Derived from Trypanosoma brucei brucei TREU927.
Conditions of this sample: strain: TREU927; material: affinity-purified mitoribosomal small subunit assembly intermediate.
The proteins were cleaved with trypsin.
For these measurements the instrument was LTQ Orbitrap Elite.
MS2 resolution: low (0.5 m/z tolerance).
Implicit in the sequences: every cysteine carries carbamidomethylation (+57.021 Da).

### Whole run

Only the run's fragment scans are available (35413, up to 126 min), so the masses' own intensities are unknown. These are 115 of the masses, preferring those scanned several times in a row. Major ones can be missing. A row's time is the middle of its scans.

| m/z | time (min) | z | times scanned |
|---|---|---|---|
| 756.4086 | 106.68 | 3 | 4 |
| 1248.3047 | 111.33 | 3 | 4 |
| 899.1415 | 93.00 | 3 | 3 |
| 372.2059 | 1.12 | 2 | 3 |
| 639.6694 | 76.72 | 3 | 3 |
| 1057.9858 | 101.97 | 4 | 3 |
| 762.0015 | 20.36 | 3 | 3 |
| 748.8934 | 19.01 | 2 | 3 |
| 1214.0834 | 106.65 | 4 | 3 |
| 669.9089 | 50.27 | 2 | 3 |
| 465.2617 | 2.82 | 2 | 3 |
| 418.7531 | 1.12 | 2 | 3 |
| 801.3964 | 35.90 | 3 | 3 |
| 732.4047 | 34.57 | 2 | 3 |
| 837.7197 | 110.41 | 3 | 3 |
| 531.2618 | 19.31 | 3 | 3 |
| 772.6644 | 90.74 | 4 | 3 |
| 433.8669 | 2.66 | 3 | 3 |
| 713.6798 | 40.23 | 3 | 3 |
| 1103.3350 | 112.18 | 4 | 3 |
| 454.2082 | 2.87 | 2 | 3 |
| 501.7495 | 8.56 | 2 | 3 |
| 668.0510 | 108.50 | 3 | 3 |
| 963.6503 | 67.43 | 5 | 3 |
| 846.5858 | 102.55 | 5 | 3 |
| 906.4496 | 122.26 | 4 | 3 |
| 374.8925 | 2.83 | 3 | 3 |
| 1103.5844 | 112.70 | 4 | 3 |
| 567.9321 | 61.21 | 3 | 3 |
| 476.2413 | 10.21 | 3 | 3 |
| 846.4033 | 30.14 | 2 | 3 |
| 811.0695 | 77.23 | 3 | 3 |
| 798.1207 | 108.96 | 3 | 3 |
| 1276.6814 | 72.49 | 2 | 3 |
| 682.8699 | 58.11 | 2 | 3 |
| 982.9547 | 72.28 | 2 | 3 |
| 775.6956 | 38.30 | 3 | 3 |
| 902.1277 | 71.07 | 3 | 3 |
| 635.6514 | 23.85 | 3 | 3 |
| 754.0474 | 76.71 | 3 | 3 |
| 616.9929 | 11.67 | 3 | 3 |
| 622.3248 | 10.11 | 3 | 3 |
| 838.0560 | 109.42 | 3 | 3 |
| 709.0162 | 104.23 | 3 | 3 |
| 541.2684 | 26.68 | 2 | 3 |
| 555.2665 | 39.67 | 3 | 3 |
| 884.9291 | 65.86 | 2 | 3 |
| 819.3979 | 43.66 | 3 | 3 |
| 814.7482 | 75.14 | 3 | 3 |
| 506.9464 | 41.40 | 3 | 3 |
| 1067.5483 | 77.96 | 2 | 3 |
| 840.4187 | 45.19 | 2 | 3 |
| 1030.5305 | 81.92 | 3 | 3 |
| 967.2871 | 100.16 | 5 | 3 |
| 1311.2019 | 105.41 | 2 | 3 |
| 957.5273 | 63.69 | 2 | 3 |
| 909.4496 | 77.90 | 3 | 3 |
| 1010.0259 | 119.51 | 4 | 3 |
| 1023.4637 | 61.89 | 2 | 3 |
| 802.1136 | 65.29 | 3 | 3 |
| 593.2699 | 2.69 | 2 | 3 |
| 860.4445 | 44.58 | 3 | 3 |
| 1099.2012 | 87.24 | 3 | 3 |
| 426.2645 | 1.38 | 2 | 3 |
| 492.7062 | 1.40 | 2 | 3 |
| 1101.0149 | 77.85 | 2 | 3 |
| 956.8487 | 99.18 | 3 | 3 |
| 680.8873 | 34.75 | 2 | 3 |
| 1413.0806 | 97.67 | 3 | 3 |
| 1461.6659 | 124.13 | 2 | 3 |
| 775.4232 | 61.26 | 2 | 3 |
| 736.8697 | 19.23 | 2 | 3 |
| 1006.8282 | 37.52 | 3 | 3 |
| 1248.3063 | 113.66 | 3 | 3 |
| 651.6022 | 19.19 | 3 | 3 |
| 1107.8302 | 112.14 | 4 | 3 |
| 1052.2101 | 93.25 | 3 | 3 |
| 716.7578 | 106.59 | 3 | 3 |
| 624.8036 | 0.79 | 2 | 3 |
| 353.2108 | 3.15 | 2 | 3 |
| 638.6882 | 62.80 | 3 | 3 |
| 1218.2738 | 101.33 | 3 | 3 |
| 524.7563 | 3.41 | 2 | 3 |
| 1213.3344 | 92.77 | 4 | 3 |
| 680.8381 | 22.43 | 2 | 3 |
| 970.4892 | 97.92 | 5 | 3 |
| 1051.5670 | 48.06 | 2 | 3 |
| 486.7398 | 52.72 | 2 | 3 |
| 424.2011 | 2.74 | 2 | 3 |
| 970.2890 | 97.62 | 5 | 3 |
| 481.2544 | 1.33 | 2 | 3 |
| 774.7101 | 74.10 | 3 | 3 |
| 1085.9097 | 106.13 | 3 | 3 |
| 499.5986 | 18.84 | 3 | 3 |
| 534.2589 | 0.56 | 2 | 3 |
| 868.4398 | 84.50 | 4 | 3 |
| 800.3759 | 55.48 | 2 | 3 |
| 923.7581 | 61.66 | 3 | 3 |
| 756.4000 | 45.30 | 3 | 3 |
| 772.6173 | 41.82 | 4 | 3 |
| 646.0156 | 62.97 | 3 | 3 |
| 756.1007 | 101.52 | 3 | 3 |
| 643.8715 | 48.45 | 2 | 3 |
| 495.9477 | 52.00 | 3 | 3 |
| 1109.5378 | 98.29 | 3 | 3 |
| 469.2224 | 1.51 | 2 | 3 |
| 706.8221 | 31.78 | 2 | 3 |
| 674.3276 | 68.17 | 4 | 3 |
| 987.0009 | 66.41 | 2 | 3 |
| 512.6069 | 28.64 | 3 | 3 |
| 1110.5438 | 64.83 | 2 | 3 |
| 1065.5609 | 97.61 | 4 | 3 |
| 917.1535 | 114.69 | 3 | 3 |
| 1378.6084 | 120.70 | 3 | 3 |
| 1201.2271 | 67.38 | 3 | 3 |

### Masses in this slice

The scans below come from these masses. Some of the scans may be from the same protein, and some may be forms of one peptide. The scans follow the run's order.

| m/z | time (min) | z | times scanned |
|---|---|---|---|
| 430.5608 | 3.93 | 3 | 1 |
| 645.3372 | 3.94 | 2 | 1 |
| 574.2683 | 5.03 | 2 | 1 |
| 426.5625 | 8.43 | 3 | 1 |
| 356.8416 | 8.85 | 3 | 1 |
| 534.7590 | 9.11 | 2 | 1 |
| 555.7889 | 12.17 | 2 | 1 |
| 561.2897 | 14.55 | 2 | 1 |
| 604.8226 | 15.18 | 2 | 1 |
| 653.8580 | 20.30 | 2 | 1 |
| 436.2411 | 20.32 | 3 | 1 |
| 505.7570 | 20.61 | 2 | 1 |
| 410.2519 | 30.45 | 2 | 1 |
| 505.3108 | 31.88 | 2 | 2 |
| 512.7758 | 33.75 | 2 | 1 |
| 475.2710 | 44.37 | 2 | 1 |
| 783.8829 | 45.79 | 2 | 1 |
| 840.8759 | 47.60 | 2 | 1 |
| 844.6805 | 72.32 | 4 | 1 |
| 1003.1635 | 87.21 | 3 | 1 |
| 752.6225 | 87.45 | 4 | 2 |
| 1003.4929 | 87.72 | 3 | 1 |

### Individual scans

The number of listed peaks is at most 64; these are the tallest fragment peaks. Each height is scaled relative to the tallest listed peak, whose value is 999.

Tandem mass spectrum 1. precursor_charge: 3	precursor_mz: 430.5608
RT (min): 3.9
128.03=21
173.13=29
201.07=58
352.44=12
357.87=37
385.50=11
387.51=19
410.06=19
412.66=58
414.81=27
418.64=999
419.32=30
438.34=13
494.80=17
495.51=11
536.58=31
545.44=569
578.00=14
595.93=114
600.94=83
Fragment annotation:
- y11(2+), 545.44
- y12(2+), 595.93
- b2, 201.07
- a2, 173.13
ID: VTTLTSHSSATGK 0.90

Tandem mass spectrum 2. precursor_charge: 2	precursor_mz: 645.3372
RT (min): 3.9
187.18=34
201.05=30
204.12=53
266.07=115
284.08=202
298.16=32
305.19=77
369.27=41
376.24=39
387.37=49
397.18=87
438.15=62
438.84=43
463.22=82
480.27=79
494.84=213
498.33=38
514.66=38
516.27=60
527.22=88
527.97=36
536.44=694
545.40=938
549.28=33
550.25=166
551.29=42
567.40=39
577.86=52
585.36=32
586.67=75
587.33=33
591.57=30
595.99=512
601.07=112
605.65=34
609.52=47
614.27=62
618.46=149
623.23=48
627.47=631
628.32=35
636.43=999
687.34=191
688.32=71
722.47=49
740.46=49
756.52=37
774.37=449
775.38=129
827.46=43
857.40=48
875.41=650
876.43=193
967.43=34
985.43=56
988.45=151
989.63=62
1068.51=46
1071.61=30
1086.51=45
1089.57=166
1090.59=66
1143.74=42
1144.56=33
The same neutral mass as scan 1, in a different charge state and at about the same time. Shared peaks include scan 1's b2, y11(2+) and y12(2+).
Fragment annotation:
- precursor-18(2+), 636.43
- y11(2+), 545.40
- y11-18(2+), 536.44
- y9, 875.41
- y12(2+), 595.99
- y8, 774.37
- y10(2+), 494.84
- b3-18, 284.08
- y9 13C, 876.43
- y7, 687.34
- y6, 550.25
- y11, 1089.57
- y10, 988.45
- y8 13C, 775.38
- b4-18, 397.18
- y5, 463.22
- y3, 305.19
- y7 13C, 688.32
- y11 13C, 1090.59
- y10 13C, 989.63
- b5, 516.27
- b10, 985.43
- y2, 204.12
- b7-18, 722.47
- b7, 740.46
- y9-18, 857.40
- b11-18, 1068.51
- b11, 1086.51
- b8, 827.46
- y6 13C, 551.29
- y4, 376.24
- b5-18, 498.33
- b10-18, 967.43
- y2-17, 187.18
- b6-18, 585.36
- b2, 201.05
- y11-18, 1071.61
ID: VTTLTSHSSATGK 0.99

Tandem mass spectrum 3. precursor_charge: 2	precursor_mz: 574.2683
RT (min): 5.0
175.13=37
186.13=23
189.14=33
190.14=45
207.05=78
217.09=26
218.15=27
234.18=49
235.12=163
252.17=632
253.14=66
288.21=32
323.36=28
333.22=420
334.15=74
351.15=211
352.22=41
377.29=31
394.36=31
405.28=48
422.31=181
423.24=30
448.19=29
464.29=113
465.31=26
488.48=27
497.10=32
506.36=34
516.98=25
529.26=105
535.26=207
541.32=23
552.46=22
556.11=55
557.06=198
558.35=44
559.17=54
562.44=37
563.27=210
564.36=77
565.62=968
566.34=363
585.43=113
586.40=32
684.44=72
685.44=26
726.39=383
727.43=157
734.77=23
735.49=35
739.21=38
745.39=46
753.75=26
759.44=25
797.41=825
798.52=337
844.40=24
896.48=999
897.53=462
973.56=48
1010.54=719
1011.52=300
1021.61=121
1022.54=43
Fragment annotation:
- y7, 896.48
- precursor-18(2+), 565.62
- y6, 797.41
- y8, 1010.54
- b2, 252.17
- y7 13C, 897.53
- b3-18, 333.22
- y5, 726.39
- y6 13C, 798.52
- y8 13C, 1011.52
- b3, 351.15
- y4, 563.27
- b4, 422.31
- b2-17, 235.12
- y5 13C, 727.43
- y3, 464.29
- b5, 585.43
- y4 13C, 564.36
- b6, 684.44
- b2-18, 234.18
- b8, 973.56
- b4-17, 405.28
- b3 13C, 352.22
- y1, 175.13
- b5 13C, 586.40
- b4 13C, 423.24
- a3, 323.36
- b6 13C, 685.44
- y3 13C, 465.31
- b7, 844.40
ID: HNVAYVCER 0.99

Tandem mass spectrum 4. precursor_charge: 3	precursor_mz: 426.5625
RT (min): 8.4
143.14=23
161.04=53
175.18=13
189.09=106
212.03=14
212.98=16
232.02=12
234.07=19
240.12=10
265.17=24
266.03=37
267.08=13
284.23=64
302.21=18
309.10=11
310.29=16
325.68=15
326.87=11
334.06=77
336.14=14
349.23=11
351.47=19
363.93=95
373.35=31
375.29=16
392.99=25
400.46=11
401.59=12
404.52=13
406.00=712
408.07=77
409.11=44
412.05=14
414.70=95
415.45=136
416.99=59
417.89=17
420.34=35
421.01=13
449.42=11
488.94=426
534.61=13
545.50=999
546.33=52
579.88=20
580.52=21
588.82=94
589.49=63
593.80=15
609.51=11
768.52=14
Fragment annotation:
- y8(2+), 545.50
- y7(2+), 488.94
- y6(2+), 415.45
- b2, 189.09
- b7-18(2+), 414.70
- y8(3+), 363.93
- y9(2+), 588.82
- b3-18, 284.23
- a2, 161.04
- y9(3+), 392.99
- y4(2+), 265.17
- y9-18(2+), 579.88
ID: TSLFYHPTRR 0.99

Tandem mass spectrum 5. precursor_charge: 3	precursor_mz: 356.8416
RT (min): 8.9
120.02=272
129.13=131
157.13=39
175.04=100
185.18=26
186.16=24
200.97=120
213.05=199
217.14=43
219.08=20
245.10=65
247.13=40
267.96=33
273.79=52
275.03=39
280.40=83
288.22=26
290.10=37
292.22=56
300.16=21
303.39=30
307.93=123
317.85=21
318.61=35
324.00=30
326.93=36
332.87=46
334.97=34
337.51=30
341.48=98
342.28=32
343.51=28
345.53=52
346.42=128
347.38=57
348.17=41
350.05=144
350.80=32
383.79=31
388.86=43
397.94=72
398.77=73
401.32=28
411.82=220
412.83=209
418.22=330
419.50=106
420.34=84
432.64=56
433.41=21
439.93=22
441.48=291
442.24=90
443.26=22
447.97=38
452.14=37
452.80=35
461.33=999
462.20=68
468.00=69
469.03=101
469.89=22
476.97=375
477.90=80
Fragment annotation:
- y7(2+), 461.33
- y3, 418.22
- imm. F, 120.02
- y7(3+), 307.93
- y1, 175.04
- b2, 245.10
- y2, 290.10
ID: FPDYKQDR 0.99

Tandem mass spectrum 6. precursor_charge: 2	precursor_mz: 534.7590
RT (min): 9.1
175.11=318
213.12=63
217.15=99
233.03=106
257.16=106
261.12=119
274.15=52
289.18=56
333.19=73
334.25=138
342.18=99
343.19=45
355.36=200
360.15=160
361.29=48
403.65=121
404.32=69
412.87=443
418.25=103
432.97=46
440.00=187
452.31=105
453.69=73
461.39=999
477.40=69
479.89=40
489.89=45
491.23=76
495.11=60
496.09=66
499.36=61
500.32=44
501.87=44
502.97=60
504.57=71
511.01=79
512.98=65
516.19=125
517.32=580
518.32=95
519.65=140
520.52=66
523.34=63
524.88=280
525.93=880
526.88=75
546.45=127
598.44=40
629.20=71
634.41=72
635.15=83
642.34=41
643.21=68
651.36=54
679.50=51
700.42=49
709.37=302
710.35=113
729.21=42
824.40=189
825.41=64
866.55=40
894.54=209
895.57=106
The same neutral mass as scan 5, at another charge and at about the same time. The peaks in common include that scan's y1, y3 and y7(2+).
Fragment annotation:
- y7(2+), 461.39
- precursor-18(2+), 525.93
- y6(2+), 412.87
- y1, 175.11
- y5, 709.37
- b7, 894.54
- y5(2+), 355.36
- y6, 824.40
- b3, 360.15
- y4, 546.45
- y5 13C, 710.35
- b7 13C, 895.57
- y7-18(2+), 452.31
- y3, 418.25
- a2, 217.15
- b3-18, 342.18
- y6 13C, 825.41
- b4, 523.34
- b5, 651.36
- b3 13C, 361.29
ID: FPDYKQDR 0.99

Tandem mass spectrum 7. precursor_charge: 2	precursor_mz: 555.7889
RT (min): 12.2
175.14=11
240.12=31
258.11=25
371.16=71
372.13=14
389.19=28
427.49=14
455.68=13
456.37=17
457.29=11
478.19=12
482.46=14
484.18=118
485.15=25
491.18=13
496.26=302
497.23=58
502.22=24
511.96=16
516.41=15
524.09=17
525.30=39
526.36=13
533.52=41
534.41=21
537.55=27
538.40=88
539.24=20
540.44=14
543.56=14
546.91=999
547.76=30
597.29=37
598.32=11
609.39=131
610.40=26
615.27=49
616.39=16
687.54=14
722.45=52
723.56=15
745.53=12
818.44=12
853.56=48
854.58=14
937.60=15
Fragment annotation:
- precursor-18(2+), 546.91
- y4, 496.26
- y5, 609.39
- b4-18, 484.18
- b3-18, 371.16
- y4 13C, 497.23
- y6, 722.45
- b5, 615.27
- y7, 853.56
- b5-18, 597.29
- b2-18, 240.12
- b3, 389.19
- y5 13C, 610.40
- b2, 258.11
- b4, 502.22
- b5 13C, 616.39
- y6 13C, 723.56
- y7 13C, 854.58
- y1, 175.14
ID: EQMLLPSHR 0.99

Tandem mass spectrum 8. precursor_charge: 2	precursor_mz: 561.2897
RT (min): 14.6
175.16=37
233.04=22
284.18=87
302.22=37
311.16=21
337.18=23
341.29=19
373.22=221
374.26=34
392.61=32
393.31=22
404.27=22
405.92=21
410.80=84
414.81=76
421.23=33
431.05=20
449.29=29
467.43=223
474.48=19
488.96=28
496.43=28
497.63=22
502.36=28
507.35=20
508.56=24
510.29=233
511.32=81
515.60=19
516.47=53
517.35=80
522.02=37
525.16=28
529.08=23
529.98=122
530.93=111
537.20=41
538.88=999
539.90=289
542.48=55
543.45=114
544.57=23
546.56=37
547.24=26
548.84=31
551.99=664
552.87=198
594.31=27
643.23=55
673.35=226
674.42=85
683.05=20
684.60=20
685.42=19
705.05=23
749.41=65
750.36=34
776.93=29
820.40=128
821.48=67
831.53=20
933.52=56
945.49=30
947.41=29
Relative to scan 4, this peptide measures about 156.10 Da lighter. Moved by the same mass, divided by the ion's charge: scan 4's y6(2+) to 337.18 (y5(2+) here), y7(2+) to 410.80 (y6(2+) here), y8(2+) to 467.43 (y7(2+) here).
Fragment annotation:
- precursor-18(2+), 551.99
- y4, 510.29
- y5, 673.35
- y7(2+), 467.43
- y3, 373.22
- y6, 820.40
- b3-18, 284.18
- y5 13C, 674.42
- y6(2+), 410.80
- y4 13C, 511.32
- y6 13C, 821.48
- b6, 749.41
- y7, 933.52
- y1, 175.16
- b3, 302.22
- b6 13C, 750.36
- y3 13C, 374.26
- a4, 421.23
- b4, 449.29
- b8, 947.41
- b5-18, 594.31
- y5(2+), 337.18
ID: TSLFYHPTR 0.99

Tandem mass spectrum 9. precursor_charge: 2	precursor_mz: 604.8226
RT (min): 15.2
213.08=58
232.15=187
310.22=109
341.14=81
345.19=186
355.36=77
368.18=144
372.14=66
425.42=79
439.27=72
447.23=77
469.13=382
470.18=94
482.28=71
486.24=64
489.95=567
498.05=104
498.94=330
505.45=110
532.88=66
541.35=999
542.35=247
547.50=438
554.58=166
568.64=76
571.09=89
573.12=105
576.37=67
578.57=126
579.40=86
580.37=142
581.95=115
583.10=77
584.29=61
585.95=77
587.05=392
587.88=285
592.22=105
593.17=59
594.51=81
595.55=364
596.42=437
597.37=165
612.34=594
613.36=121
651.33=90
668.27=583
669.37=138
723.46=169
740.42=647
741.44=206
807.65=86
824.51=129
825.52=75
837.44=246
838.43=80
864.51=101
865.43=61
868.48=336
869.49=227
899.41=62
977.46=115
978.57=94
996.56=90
Fragment annotation:
- y5, 541.35
- y7, 740.42
- y6, 612.34
- b6, 668.27
- y10(2+), 547.50
- b4, 469.13
- precursor-18(2+), 595.55
- y8, 868.48
- y9(2+), 498.94
- y5 13C, 542.35
- y8 13C, 869.49
- y7 13C, 741.44
- y2, 232.15
- y3, 345.19
- b6 13C, 669.37
- y6 13C, 613.36
- b9, 977.46
- b8, 864.51
- b4 13C, 470.18
- b6-17, 651.33
- y9, 996.56
- b3, 341.14
- b8 13C, 865.43
- b2, 213.08
ID: DPQQQAPVLGR 0.99

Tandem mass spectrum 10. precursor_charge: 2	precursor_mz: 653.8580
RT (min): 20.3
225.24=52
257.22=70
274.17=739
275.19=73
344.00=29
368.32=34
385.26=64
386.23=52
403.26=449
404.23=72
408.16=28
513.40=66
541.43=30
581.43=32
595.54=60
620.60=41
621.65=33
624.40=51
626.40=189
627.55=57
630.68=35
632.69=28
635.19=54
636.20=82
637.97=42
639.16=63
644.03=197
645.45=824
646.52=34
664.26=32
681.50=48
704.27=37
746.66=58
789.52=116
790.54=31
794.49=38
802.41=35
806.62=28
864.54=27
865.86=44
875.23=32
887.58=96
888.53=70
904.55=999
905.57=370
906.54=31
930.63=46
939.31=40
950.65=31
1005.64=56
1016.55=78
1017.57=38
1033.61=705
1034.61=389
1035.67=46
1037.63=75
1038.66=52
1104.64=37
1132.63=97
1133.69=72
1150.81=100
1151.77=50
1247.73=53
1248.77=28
Fragment annotation:
- b8, 904.55
- y2, 274.17
- b9, 1033.61
- y3, 403.26
- b9 13C, 1034.61
- b8 13C, 905.57
- b6, 626.40
- b7, 789.52
- y10, 1150.81
- b10, 1132.63
- b8-17, 887.58
- b9-17, 1016.55
- y9, 1037.63
- y3 13C, 404.23
- b8-17 13C, 888.53
- b5, 513.40
- y3-18, 385.26
- b6 13C, 627.55
- y9 13C, 1038.66
- y10 13C, 1151.77
- y5, 681.50
- y6, 794.49
- b9-17 13C, 1017.57
- a10, 1104.64
- y5-17, 664.26
- b7 13C, 790.54
- y8, 950.65
ID: RISGVIYDEVR 0.99

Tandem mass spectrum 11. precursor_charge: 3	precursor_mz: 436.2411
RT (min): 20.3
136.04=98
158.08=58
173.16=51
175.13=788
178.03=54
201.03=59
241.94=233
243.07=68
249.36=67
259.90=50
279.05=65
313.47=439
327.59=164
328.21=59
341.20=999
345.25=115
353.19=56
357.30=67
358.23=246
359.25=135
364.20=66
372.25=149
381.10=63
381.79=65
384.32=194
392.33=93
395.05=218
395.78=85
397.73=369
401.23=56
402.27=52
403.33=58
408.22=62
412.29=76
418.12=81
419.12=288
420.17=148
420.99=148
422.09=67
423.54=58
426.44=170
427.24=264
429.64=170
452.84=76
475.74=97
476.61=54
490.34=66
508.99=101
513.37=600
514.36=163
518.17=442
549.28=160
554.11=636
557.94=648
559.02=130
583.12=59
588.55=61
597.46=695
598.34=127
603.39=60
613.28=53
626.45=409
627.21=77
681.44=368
The same neutral mass as scan 10, in a different charge state and at about the same time. Recurring here: that scan's b5, b6, y3 and y5.
Fragment annotation:
- y5(2+), 341.20
- y1, 175.13
- b10-18(2+), 557.94
- b5, 513.37
- y4, 518.17
- b6, 626.45
- y6(2+), 397.73
- y5, 681.44
- b5 13C, 514.36
- imm. Y, 136.04
- y8(2+), 475.74
- b8(2+), 452.84
- b3, 357.30
- y3, 403.33
ID: RISGVIYDEVR 0.99

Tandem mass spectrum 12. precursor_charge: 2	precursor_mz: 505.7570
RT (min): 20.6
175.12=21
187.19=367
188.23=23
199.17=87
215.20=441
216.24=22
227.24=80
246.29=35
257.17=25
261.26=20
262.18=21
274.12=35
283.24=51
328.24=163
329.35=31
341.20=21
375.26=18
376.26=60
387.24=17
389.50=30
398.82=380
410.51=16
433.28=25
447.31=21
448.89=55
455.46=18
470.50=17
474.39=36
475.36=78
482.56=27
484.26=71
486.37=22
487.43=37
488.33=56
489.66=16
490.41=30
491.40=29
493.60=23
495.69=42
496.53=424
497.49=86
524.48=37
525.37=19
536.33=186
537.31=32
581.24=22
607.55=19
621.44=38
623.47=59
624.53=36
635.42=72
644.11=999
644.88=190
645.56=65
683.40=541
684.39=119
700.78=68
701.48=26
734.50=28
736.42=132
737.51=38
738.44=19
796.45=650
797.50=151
Fragment annotation:
- y6, 796.45
- y5, 683.40
- b2, 215.20
- precursor-18(2+), 496.53
- y6(2+), 398.82
- a2, 187.19
- y4, 536.33
- b3, 328.24
- y6 13C, 797.50
- y5 13C, 684.39
- b4, 475.36
- b5, 635.42
- y3, 376.26
- y4 13C, 537.31
- y2, 262.18
- y1, 175.12
ID: TLIFCNSR 0.99

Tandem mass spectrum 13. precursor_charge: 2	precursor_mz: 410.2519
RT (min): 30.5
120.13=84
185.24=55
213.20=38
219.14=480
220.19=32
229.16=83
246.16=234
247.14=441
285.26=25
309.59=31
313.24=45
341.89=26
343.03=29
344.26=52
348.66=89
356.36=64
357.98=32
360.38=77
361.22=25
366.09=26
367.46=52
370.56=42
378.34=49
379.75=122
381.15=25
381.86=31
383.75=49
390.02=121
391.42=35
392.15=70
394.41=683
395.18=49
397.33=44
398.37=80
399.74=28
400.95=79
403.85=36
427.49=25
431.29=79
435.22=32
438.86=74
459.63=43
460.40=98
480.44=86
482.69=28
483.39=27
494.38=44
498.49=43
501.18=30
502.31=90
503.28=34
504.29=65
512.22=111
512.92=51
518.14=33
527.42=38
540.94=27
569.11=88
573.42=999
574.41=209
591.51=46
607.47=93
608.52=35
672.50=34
Fragment annotation:
- y5, 573.42
- a2, 219.14
- b2, 247.14
- y2, 246.16
- y4, 460.40
- b2-18 or y2-17, 229.16
- b3, 360.38
- y3-17, 344.26
- y6, 672.50
ID: FVLVDVK 0.99

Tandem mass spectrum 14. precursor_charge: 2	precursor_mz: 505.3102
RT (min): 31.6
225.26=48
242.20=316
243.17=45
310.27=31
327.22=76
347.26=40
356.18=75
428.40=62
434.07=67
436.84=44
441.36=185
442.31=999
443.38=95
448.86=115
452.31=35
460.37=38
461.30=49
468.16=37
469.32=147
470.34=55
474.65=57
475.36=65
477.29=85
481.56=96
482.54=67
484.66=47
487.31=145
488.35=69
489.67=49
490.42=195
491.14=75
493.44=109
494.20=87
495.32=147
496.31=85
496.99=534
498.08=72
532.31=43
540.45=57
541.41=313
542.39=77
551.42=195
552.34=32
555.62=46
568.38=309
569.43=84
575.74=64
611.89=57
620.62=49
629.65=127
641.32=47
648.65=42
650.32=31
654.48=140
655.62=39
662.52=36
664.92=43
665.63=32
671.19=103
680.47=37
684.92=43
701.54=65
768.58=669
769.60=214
Fragment annotation:
- y4, 442.31
- y7, 768.58
- b2, 242.20
- y5, 541.41
- b5, 568.38
- y7 13C, 769.60
- b5-17, 551.42
- a4, 441.36
- b4, 469.32
- y6, 654.48
- y8(2+), 448.86
- y4 13C, 443.38
- b5 13C, 569.43
- y5 13C, 542.39
- y3-18, 327.22
- b3, 356.18
- b4 13C, 470.34
- b2-17, 225.26
- y6 13C, 655.62
- b4-17, 452.31
- b5-17 13C, 552.34
ID: LQNLVPGLR 0.99

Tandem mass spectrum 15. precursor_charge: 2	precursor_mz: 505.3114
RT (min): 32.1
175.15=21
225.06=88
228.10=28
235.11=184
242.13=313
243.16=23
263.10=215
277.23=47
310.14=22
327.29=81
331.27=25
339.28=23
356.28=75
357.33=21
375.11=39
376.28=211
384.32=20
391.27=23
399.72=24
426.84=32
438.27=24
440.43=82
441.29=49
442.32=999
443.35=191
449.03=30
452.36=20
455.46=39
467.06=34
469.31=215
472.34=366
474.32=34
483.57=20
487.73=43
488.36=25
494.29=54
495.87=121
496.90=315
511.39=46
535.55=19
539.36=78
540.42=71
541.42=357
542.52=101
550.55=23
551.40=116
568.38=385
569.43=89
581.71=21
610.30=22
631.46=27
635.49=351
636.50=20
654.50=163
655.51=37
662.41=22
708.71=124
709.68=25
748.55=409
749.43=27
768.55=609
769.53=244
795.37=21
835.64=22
Same precursor as scan 14. Shared peaks include that scan's b2, b3, b4, b5, y4, y5, y6 and y7.
Fragment annotation:
- y4, 442.32
- y7, 768.55
- b5, 568.38
- y5, 541.42
- b2, 242.13
- y7 13C, 769.53
- b4, 469.31
- y4 13C, 443.35
- y6, 654.50
- b5-17, 551.40
- y5 13C, 542.52
- b5 13C, 569.43
- b2-17, 225.06
- y3-18, 327.29
- b3, 356.28
- y6 13C, 655.51
- b3-17, 339.28
- b8, 835.64
- b3 13C, 357.33
- y1, 175.15
- b4-17, 452.36
ID: LQNLVPGLR 0.99

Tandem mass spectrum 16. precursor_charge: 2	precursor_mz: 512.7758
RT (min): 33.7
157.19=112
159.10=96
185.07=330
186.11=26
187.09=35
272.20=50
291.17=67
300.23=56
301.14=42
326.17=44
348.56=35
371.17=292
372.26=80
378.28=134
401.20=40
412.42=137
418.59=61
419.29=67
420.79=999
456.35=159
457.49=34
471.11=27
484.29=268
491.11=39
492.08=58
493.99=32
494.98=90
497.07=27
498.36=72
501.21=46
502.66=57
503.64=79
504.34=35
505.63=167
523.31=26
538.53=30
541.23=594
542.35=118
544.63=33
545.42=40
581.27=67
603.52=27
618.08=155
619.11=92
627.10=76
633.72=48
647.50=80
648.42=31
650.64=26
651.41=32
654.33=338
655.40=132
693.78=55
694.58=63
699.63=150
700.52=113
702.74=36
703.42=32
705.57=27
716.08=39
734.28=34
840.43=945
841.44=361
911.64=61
Fragment annotation:
- y7(2+), 420.79
- y7, 840.43
- y5, 541.23
- y7 13C, 841.44
- y6, 654.33
- b2, 185.07
- b3, 371.17
- b4, 484.29
- y8(2+), 456.35
- y4, 378.28
- y6 13C, 655.40
- y5 13C, 542.35
- a2, 157.19
- imm. W, 159.10
- b3 13C, 372.26
- y3, 291.17
- y2-17, 187.09
- b6, 734.28
- y5-18, 523.31
ID: LAWLYSSGK 0.99

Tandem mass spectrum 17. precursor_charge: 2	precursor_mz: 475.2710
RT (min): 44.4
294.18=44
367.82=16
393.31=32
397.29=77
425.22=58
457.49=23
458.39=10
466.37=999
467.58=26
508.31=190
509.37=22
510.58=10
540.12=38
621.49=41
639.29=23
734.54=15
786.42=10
Fragment annotation:
- precursor-18(2+), 466.37
- y4, 508.31
- b4-17, 425.22
- y2, 294.18
- y5, 621.49
- y3, 393.31
- b6-17, 639.29
- y4 13C, 509.37
- b7-17, 786.42
ID: QSLIDVFK 0.99

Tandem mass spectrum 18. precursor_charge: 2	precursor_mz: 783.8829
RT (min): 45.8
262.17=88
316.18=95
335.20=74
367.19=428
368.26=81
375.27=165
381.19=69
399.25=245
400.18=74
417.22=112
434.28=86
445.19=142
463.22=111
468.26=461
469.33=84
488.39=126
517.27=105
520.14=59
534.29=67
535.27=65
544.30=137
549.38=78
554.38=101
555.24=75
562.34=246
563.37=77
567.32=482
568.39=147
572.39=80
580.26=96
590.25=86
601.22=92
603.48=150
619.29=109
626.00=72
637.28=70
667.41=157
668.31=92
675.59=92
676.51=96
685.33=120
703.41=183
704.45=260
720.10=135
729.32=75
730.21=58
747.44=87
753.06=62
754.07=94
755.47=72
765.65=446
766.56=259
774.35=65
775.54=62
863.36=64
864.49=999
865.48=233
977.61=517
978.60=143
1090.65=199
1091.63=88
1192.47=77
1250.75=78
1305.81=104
Fragment annotation:
- y7, 864.49
- y8, 977.61
- y6, 704.45
- a6, 562.34
- y7 13C, 865.48
- y9, 1090.65
- b7, 703.41
- y3, 375.27
- y5, 603.48
- y8 13C, 978.60
- y12(2+), 720.10
- y4, 488.39
- b7-18, 685.33
- b12, 1305.81
- y11(2+), 676.51
- y9 13C, 1091.63
- y2, 262.17
- b6, 590.25
- b6-18, 572.39
- y10, 1250.75
- b11, 1192.47
- y10(2+), 626.00
- y13(2+), 755.47
- b8, 863.36
ID: GASTCLICTDILSR 0.99

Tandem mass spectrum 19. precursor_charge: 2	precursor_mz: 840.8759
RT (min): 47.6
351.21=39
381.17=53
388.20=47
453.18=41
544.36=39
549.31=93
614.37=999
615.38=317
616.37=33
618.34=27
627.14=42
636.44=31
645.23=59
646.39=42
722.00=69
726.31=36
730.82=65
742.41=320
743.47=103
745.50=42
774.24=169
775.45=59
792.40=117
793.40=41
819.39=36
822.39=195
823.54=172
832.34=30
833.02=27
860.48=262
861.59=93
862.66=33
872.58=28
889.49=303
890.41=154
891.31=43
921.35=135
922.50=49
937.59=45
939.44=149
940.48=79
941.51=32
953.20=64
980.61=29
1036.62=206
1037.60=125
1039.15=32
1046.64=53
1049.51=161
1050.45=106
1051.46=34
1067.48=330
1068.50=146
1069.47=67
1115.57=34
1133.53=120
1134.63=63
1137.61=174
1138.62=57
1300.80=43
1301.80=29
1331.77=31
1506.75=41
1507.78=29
Fragment annotation:
- y5, 614.37
- b8, 1067.48
- y6, 742.41
- y5 13C, 615.38
- y7, 889.49
- y8, 1036.62
- y9, 1137.61
- b6-18, 774.24
- b8-18, 1049.51
- y7 13C, 890.41
- b7, 939.44
- b8 13C, 1068.50
- b7-18, 921.35
- y8 13C, 1037.60
- b6, 792.40
- y6 13C, 743.47
- b7 13C, 940.48
- b5, 645.23
- y9 13C, 1138.62
- b3, 381.17
- b7-18 13C, 922.50
- y3, 388.20
- y10, 1300.80
- b12, 1506.75
- b6 13C, 793.40
- b4, 544.36
- b12 13C, 1507.78
- y10 13C, 1301.80
ID: GYCYTFFQPENVR 0.99

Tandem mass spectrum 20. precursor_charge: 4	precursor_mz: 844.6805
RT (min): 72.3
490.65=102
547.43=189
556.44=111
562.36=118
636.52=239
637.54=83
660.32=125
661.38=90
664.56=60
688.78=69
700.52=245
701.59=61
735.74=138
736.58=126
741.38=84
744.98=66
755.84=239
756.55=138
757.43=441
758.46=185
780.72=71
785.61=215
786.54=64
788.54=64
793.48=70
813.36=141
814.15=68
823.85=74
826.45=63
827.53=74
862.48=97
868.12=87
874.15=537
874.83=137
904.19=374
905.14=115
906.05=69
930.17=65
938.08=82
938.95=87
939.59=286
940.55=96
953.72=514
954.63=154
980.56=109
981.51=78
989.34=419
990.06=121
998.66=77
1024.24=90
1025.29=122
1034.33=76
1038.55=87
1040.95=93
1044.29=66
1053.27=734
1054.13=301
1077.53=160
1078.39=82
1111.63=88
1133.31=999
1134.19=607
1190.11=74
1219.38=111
Fragment annotation:
- y21(2+), 1133.31
- y20(2+), 1053.27
- y25(3+), 874.15
- y17(2+) or y28(3+), 953.72
- b8, 757.43
- y18(2+), 989.34
- y16(2+), 904.19
- y8, 939.59
- b15(2+), 700.52
- b13(2+), 636.52
- y21(3+), 755.84
- b17(2+), 785.61
- b8 13C, 758.46
- b32(3+), 1077.53
- b25(3+), 813.36
- b16(2+), 735.74
- y5, 562.36
- b12(2+), 556.44
- b25(2+), 1219.38
- y8 13C, 940.55
- b12, 1111.63
- y9, 1038.55
- b11, 998.66
- y15(2+), 823.85
- y22(3+), 793.48
- y13(2+), 744.98
- y14(2+), 788.54
- a9, 826.45
ID: LGHPIAPAPGSICGAAVCASITHVVFMVSQAEK 0.99

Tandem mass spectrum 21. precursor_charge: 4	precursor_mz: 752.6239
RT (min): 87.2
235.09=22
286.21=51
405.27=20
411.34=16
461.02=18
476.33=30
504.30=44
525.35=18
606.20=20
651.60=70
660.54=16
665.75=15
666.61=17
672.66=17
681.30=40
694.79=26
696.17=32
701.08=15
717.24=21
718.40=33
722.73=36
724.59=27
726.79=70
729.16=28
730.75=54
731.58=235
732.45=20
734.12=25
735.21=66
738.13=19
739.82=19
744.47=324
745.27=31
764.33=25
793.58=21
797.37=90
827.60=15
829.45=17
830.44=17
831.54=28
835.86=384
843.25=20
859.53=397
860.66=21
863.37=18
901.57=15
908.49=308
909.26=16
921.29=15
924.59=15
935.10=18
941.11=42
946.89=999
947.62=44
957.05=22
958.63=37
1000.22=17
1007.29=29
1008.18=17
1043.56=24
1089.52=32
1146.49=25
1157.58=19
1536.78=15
Fragment annotation:
- y23(3+), 946.89
- y21(3+), 859.53
- y20(3+), 835.86
- y14(2+) or y22(3+), 908.49
- y19(3+), 797.37
- y10(2+), 651.60
- b3, 286.21
- b5, 504.30
- y5-17, 681.30
- b7, 718.40
- a5, 476.33
- b8, 831.54
- y18(3+), 764.33
ID: GIDFADVIYVVHYDVPTEFETWVHR 0.99

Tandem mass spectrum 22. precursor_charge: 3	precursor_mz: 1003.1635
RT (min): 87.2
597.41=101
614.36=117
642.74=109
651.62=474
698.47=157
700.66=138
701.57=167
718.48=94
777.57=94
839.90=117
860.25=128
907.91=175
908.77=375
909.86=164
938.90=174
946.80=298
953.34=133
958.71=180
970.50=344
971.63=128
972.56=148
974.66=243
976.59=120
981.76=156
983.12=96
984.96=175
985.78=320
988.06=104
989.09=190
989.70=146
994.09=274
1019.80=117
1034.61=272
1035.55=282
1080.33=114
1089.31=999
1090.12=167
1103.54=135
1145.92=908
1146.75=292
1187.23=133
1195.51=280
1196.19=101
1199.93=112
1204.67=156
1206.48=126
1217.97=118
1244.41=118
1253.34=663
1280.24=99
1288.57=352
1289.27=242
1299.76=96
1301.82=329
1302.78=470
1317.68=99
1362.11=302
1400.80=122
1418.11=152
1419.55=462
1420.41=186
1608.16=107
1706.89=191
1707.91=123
Same neutral mass as scan 21, in a different charge state and at about the same time. Recurring here: scan 21's b7, y10(2+) and y23(3+).
Fragment annotation:
- y17(2+), 1089.31
- y18(2+), 1145.92
- y10(2+), 651.62
- y23(2+), 1419.55
- y14(2+), 908.77
- y21(2+), 1288.57
- y10, 1301.82
- y22(2+), 1362.11
- y23(3+), 946.80
- y19(2+), 1195.51
- y7, 974.66
- b15, 1706.89
- y5, 698.47
- y9, 1204.67
- y8, 1103.54
- b17(2+), 953.34
- b21(2+), 1206.48
- b15 13C, 1707.91
- y11, 1400.80
- b9-18, 976.59
- y13(2+), 839.90
- y4, 597.41
- b7, 718.48
ID: GIDFADVIYVVHYDVPTEFETWVHR 0.90

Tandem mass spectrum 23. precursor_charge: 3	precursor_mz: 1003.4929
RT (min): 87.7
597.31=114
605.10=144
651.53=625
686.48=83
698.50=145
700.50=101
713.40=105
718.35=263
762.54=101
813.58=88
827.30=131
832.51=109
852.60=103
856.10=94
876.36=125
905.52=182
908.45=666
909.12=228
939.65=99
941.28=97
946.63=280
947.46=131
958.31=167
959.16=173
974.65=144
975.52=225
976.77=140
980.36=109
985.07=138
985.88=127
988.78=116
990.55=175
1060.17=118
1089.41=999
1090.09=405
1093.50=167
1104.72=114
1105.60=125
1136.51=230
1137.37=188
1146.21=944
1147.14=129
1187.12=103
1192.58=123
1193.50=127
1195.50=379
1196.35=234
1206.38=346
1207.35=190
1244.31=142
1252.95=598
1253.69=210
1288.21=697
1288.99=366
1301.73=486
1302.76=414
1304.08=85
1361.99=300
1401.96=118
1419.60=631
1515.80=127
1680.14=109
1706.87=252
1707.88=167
Fragment annotation:
- y17(2+), 1089.41
- y21(2+), 1288.21
- y14(2+) or y22(3+), 908.45
- y23(2+), 1419.60
- y10(2+), 651.53
- y20(2+), 1252.95
- y10, 1301.73
- y10 13C, 1302.76
- y19(2+), 1195.50
- b21(2+), 1206.38
- y22(2+), 1361.99
- y23(3+), 946.63
- b7, 718.35
- b15, 1706.87
- y15(2+), 958.31
- b10, 1093.50
- b15 13C, 1707.88
- y5, 698.50
- y7, 974.65
- y6, 827.30
- y12, 1515.80
- b11, 1192.58
- y4, 597.31
ID: GIDFADVIYVVHYDVPTEFETWVHR as its M+1 isotope 0.99

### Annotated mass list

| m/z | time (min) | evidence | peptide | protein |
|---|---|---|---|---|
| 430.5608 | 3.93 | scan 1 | VTTLTSHSSATGK | ATP-dependent RNA helicase (Q38AQ5) |
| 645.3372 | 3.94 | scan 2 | VTTLTSHSSATGK | ATP-dependent RNA helicase (Q38AQ5) |
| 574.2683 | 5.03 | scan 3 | HNVAYVCER | ATP-dependent RNA helicase (Q38AQ5) |
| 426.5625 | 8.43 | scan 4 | TSLFYHPTRR | ATP-dependent RNA helicase (Q38AQ5) |
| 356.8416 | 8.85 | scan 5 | FPDYKQDR | ATP-dependent RNA helicase (Q38AQ5) |
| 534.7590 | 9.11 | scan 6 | FPDYKQDR | ATP-dependent RNA helicase (Q38AQ5) |
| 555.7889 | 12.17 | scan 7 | EQMLLPSHR | ATP-dependent RNA helicase (Q38AQ5) |
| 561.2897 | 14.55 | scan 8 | TSLFYHPTR | ATP-dependent RNA helicase (Q38AQ5) |
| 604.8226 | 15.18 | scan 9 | DPQQQAPVLGR | ATP-dependent RNA helicase (Q38AQ5) |
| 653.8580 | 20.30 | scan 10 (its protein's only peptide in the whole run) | RISGVIYDEVR | 10C8.135 (rests on one peptide) |
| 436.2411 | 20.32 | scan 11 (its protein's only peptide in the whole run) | RISGVIYDEVR | 10C8.135 (rests on one peptide) |
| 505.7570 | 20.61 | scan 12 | TLIFCNSR | ATP-dependent RNA helicase (Q38AQ5) |
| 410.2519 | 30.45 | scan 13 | FVLVDVK | ATP-dependent RNA helicase (Q38AQ5) |
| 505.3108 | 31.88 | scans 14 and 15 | LQNLVPGLR | ATP-dependent RNA helicase (Q38AQ5) |
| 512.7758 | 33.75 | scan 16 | LAWLYSSGK | ATP-dependent RNA helicase (Q38AQ5) |
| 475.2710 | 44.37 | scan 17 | QSLIDVFK | ATP-dependent RNA helicase (Q38AQ5) |
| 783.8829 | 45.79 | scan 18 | GASTCLICTDILSR | ATP-dependent RNA helicase (Q38AQ5) |
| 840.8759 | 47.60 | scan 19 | GYCYTFFQPENVR | ATP-dependent RNA helicase (Q38AQ5) |
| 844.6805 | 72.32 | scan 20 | LGHPIAPAPGSICGAAVCASITHVVFMVSQAEK | ATP-dependent RNA helicase (Q38AQ5) |
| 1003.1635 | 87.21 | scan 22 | GIDFADVIYVVHYDVPTEFETWVHR | ATP-dependent RNA helicase (Q38AQ5) |
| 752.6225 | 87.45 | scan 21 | GIDFADVIYVVHYDVPTEFETWVHR | ATP-dependent RNA helicase (Q38AQ5) |
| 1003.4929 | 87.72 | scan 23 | GIDFADVIYVVHYDVPTEFETWVHR as its M+1 isotope | ATP-dependent RNA helicase (Q38AQ5) |

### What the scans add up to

- Scans 1, 2, 3, 4, 5, 6, 7, 8, 9, 12, 13, 14, 15, 16, 17, 18, 19, 20, 21, 22 and 23: 16 peptides of ATP-dependent RNA helicase (Tb10.6k15.3650, Q38AQ5). These scans cover residues 293-308, 312-344, 348-356, 363-401, 411-449, 460-472, 498-515, 520-530 and 535-542 of its 550 residues.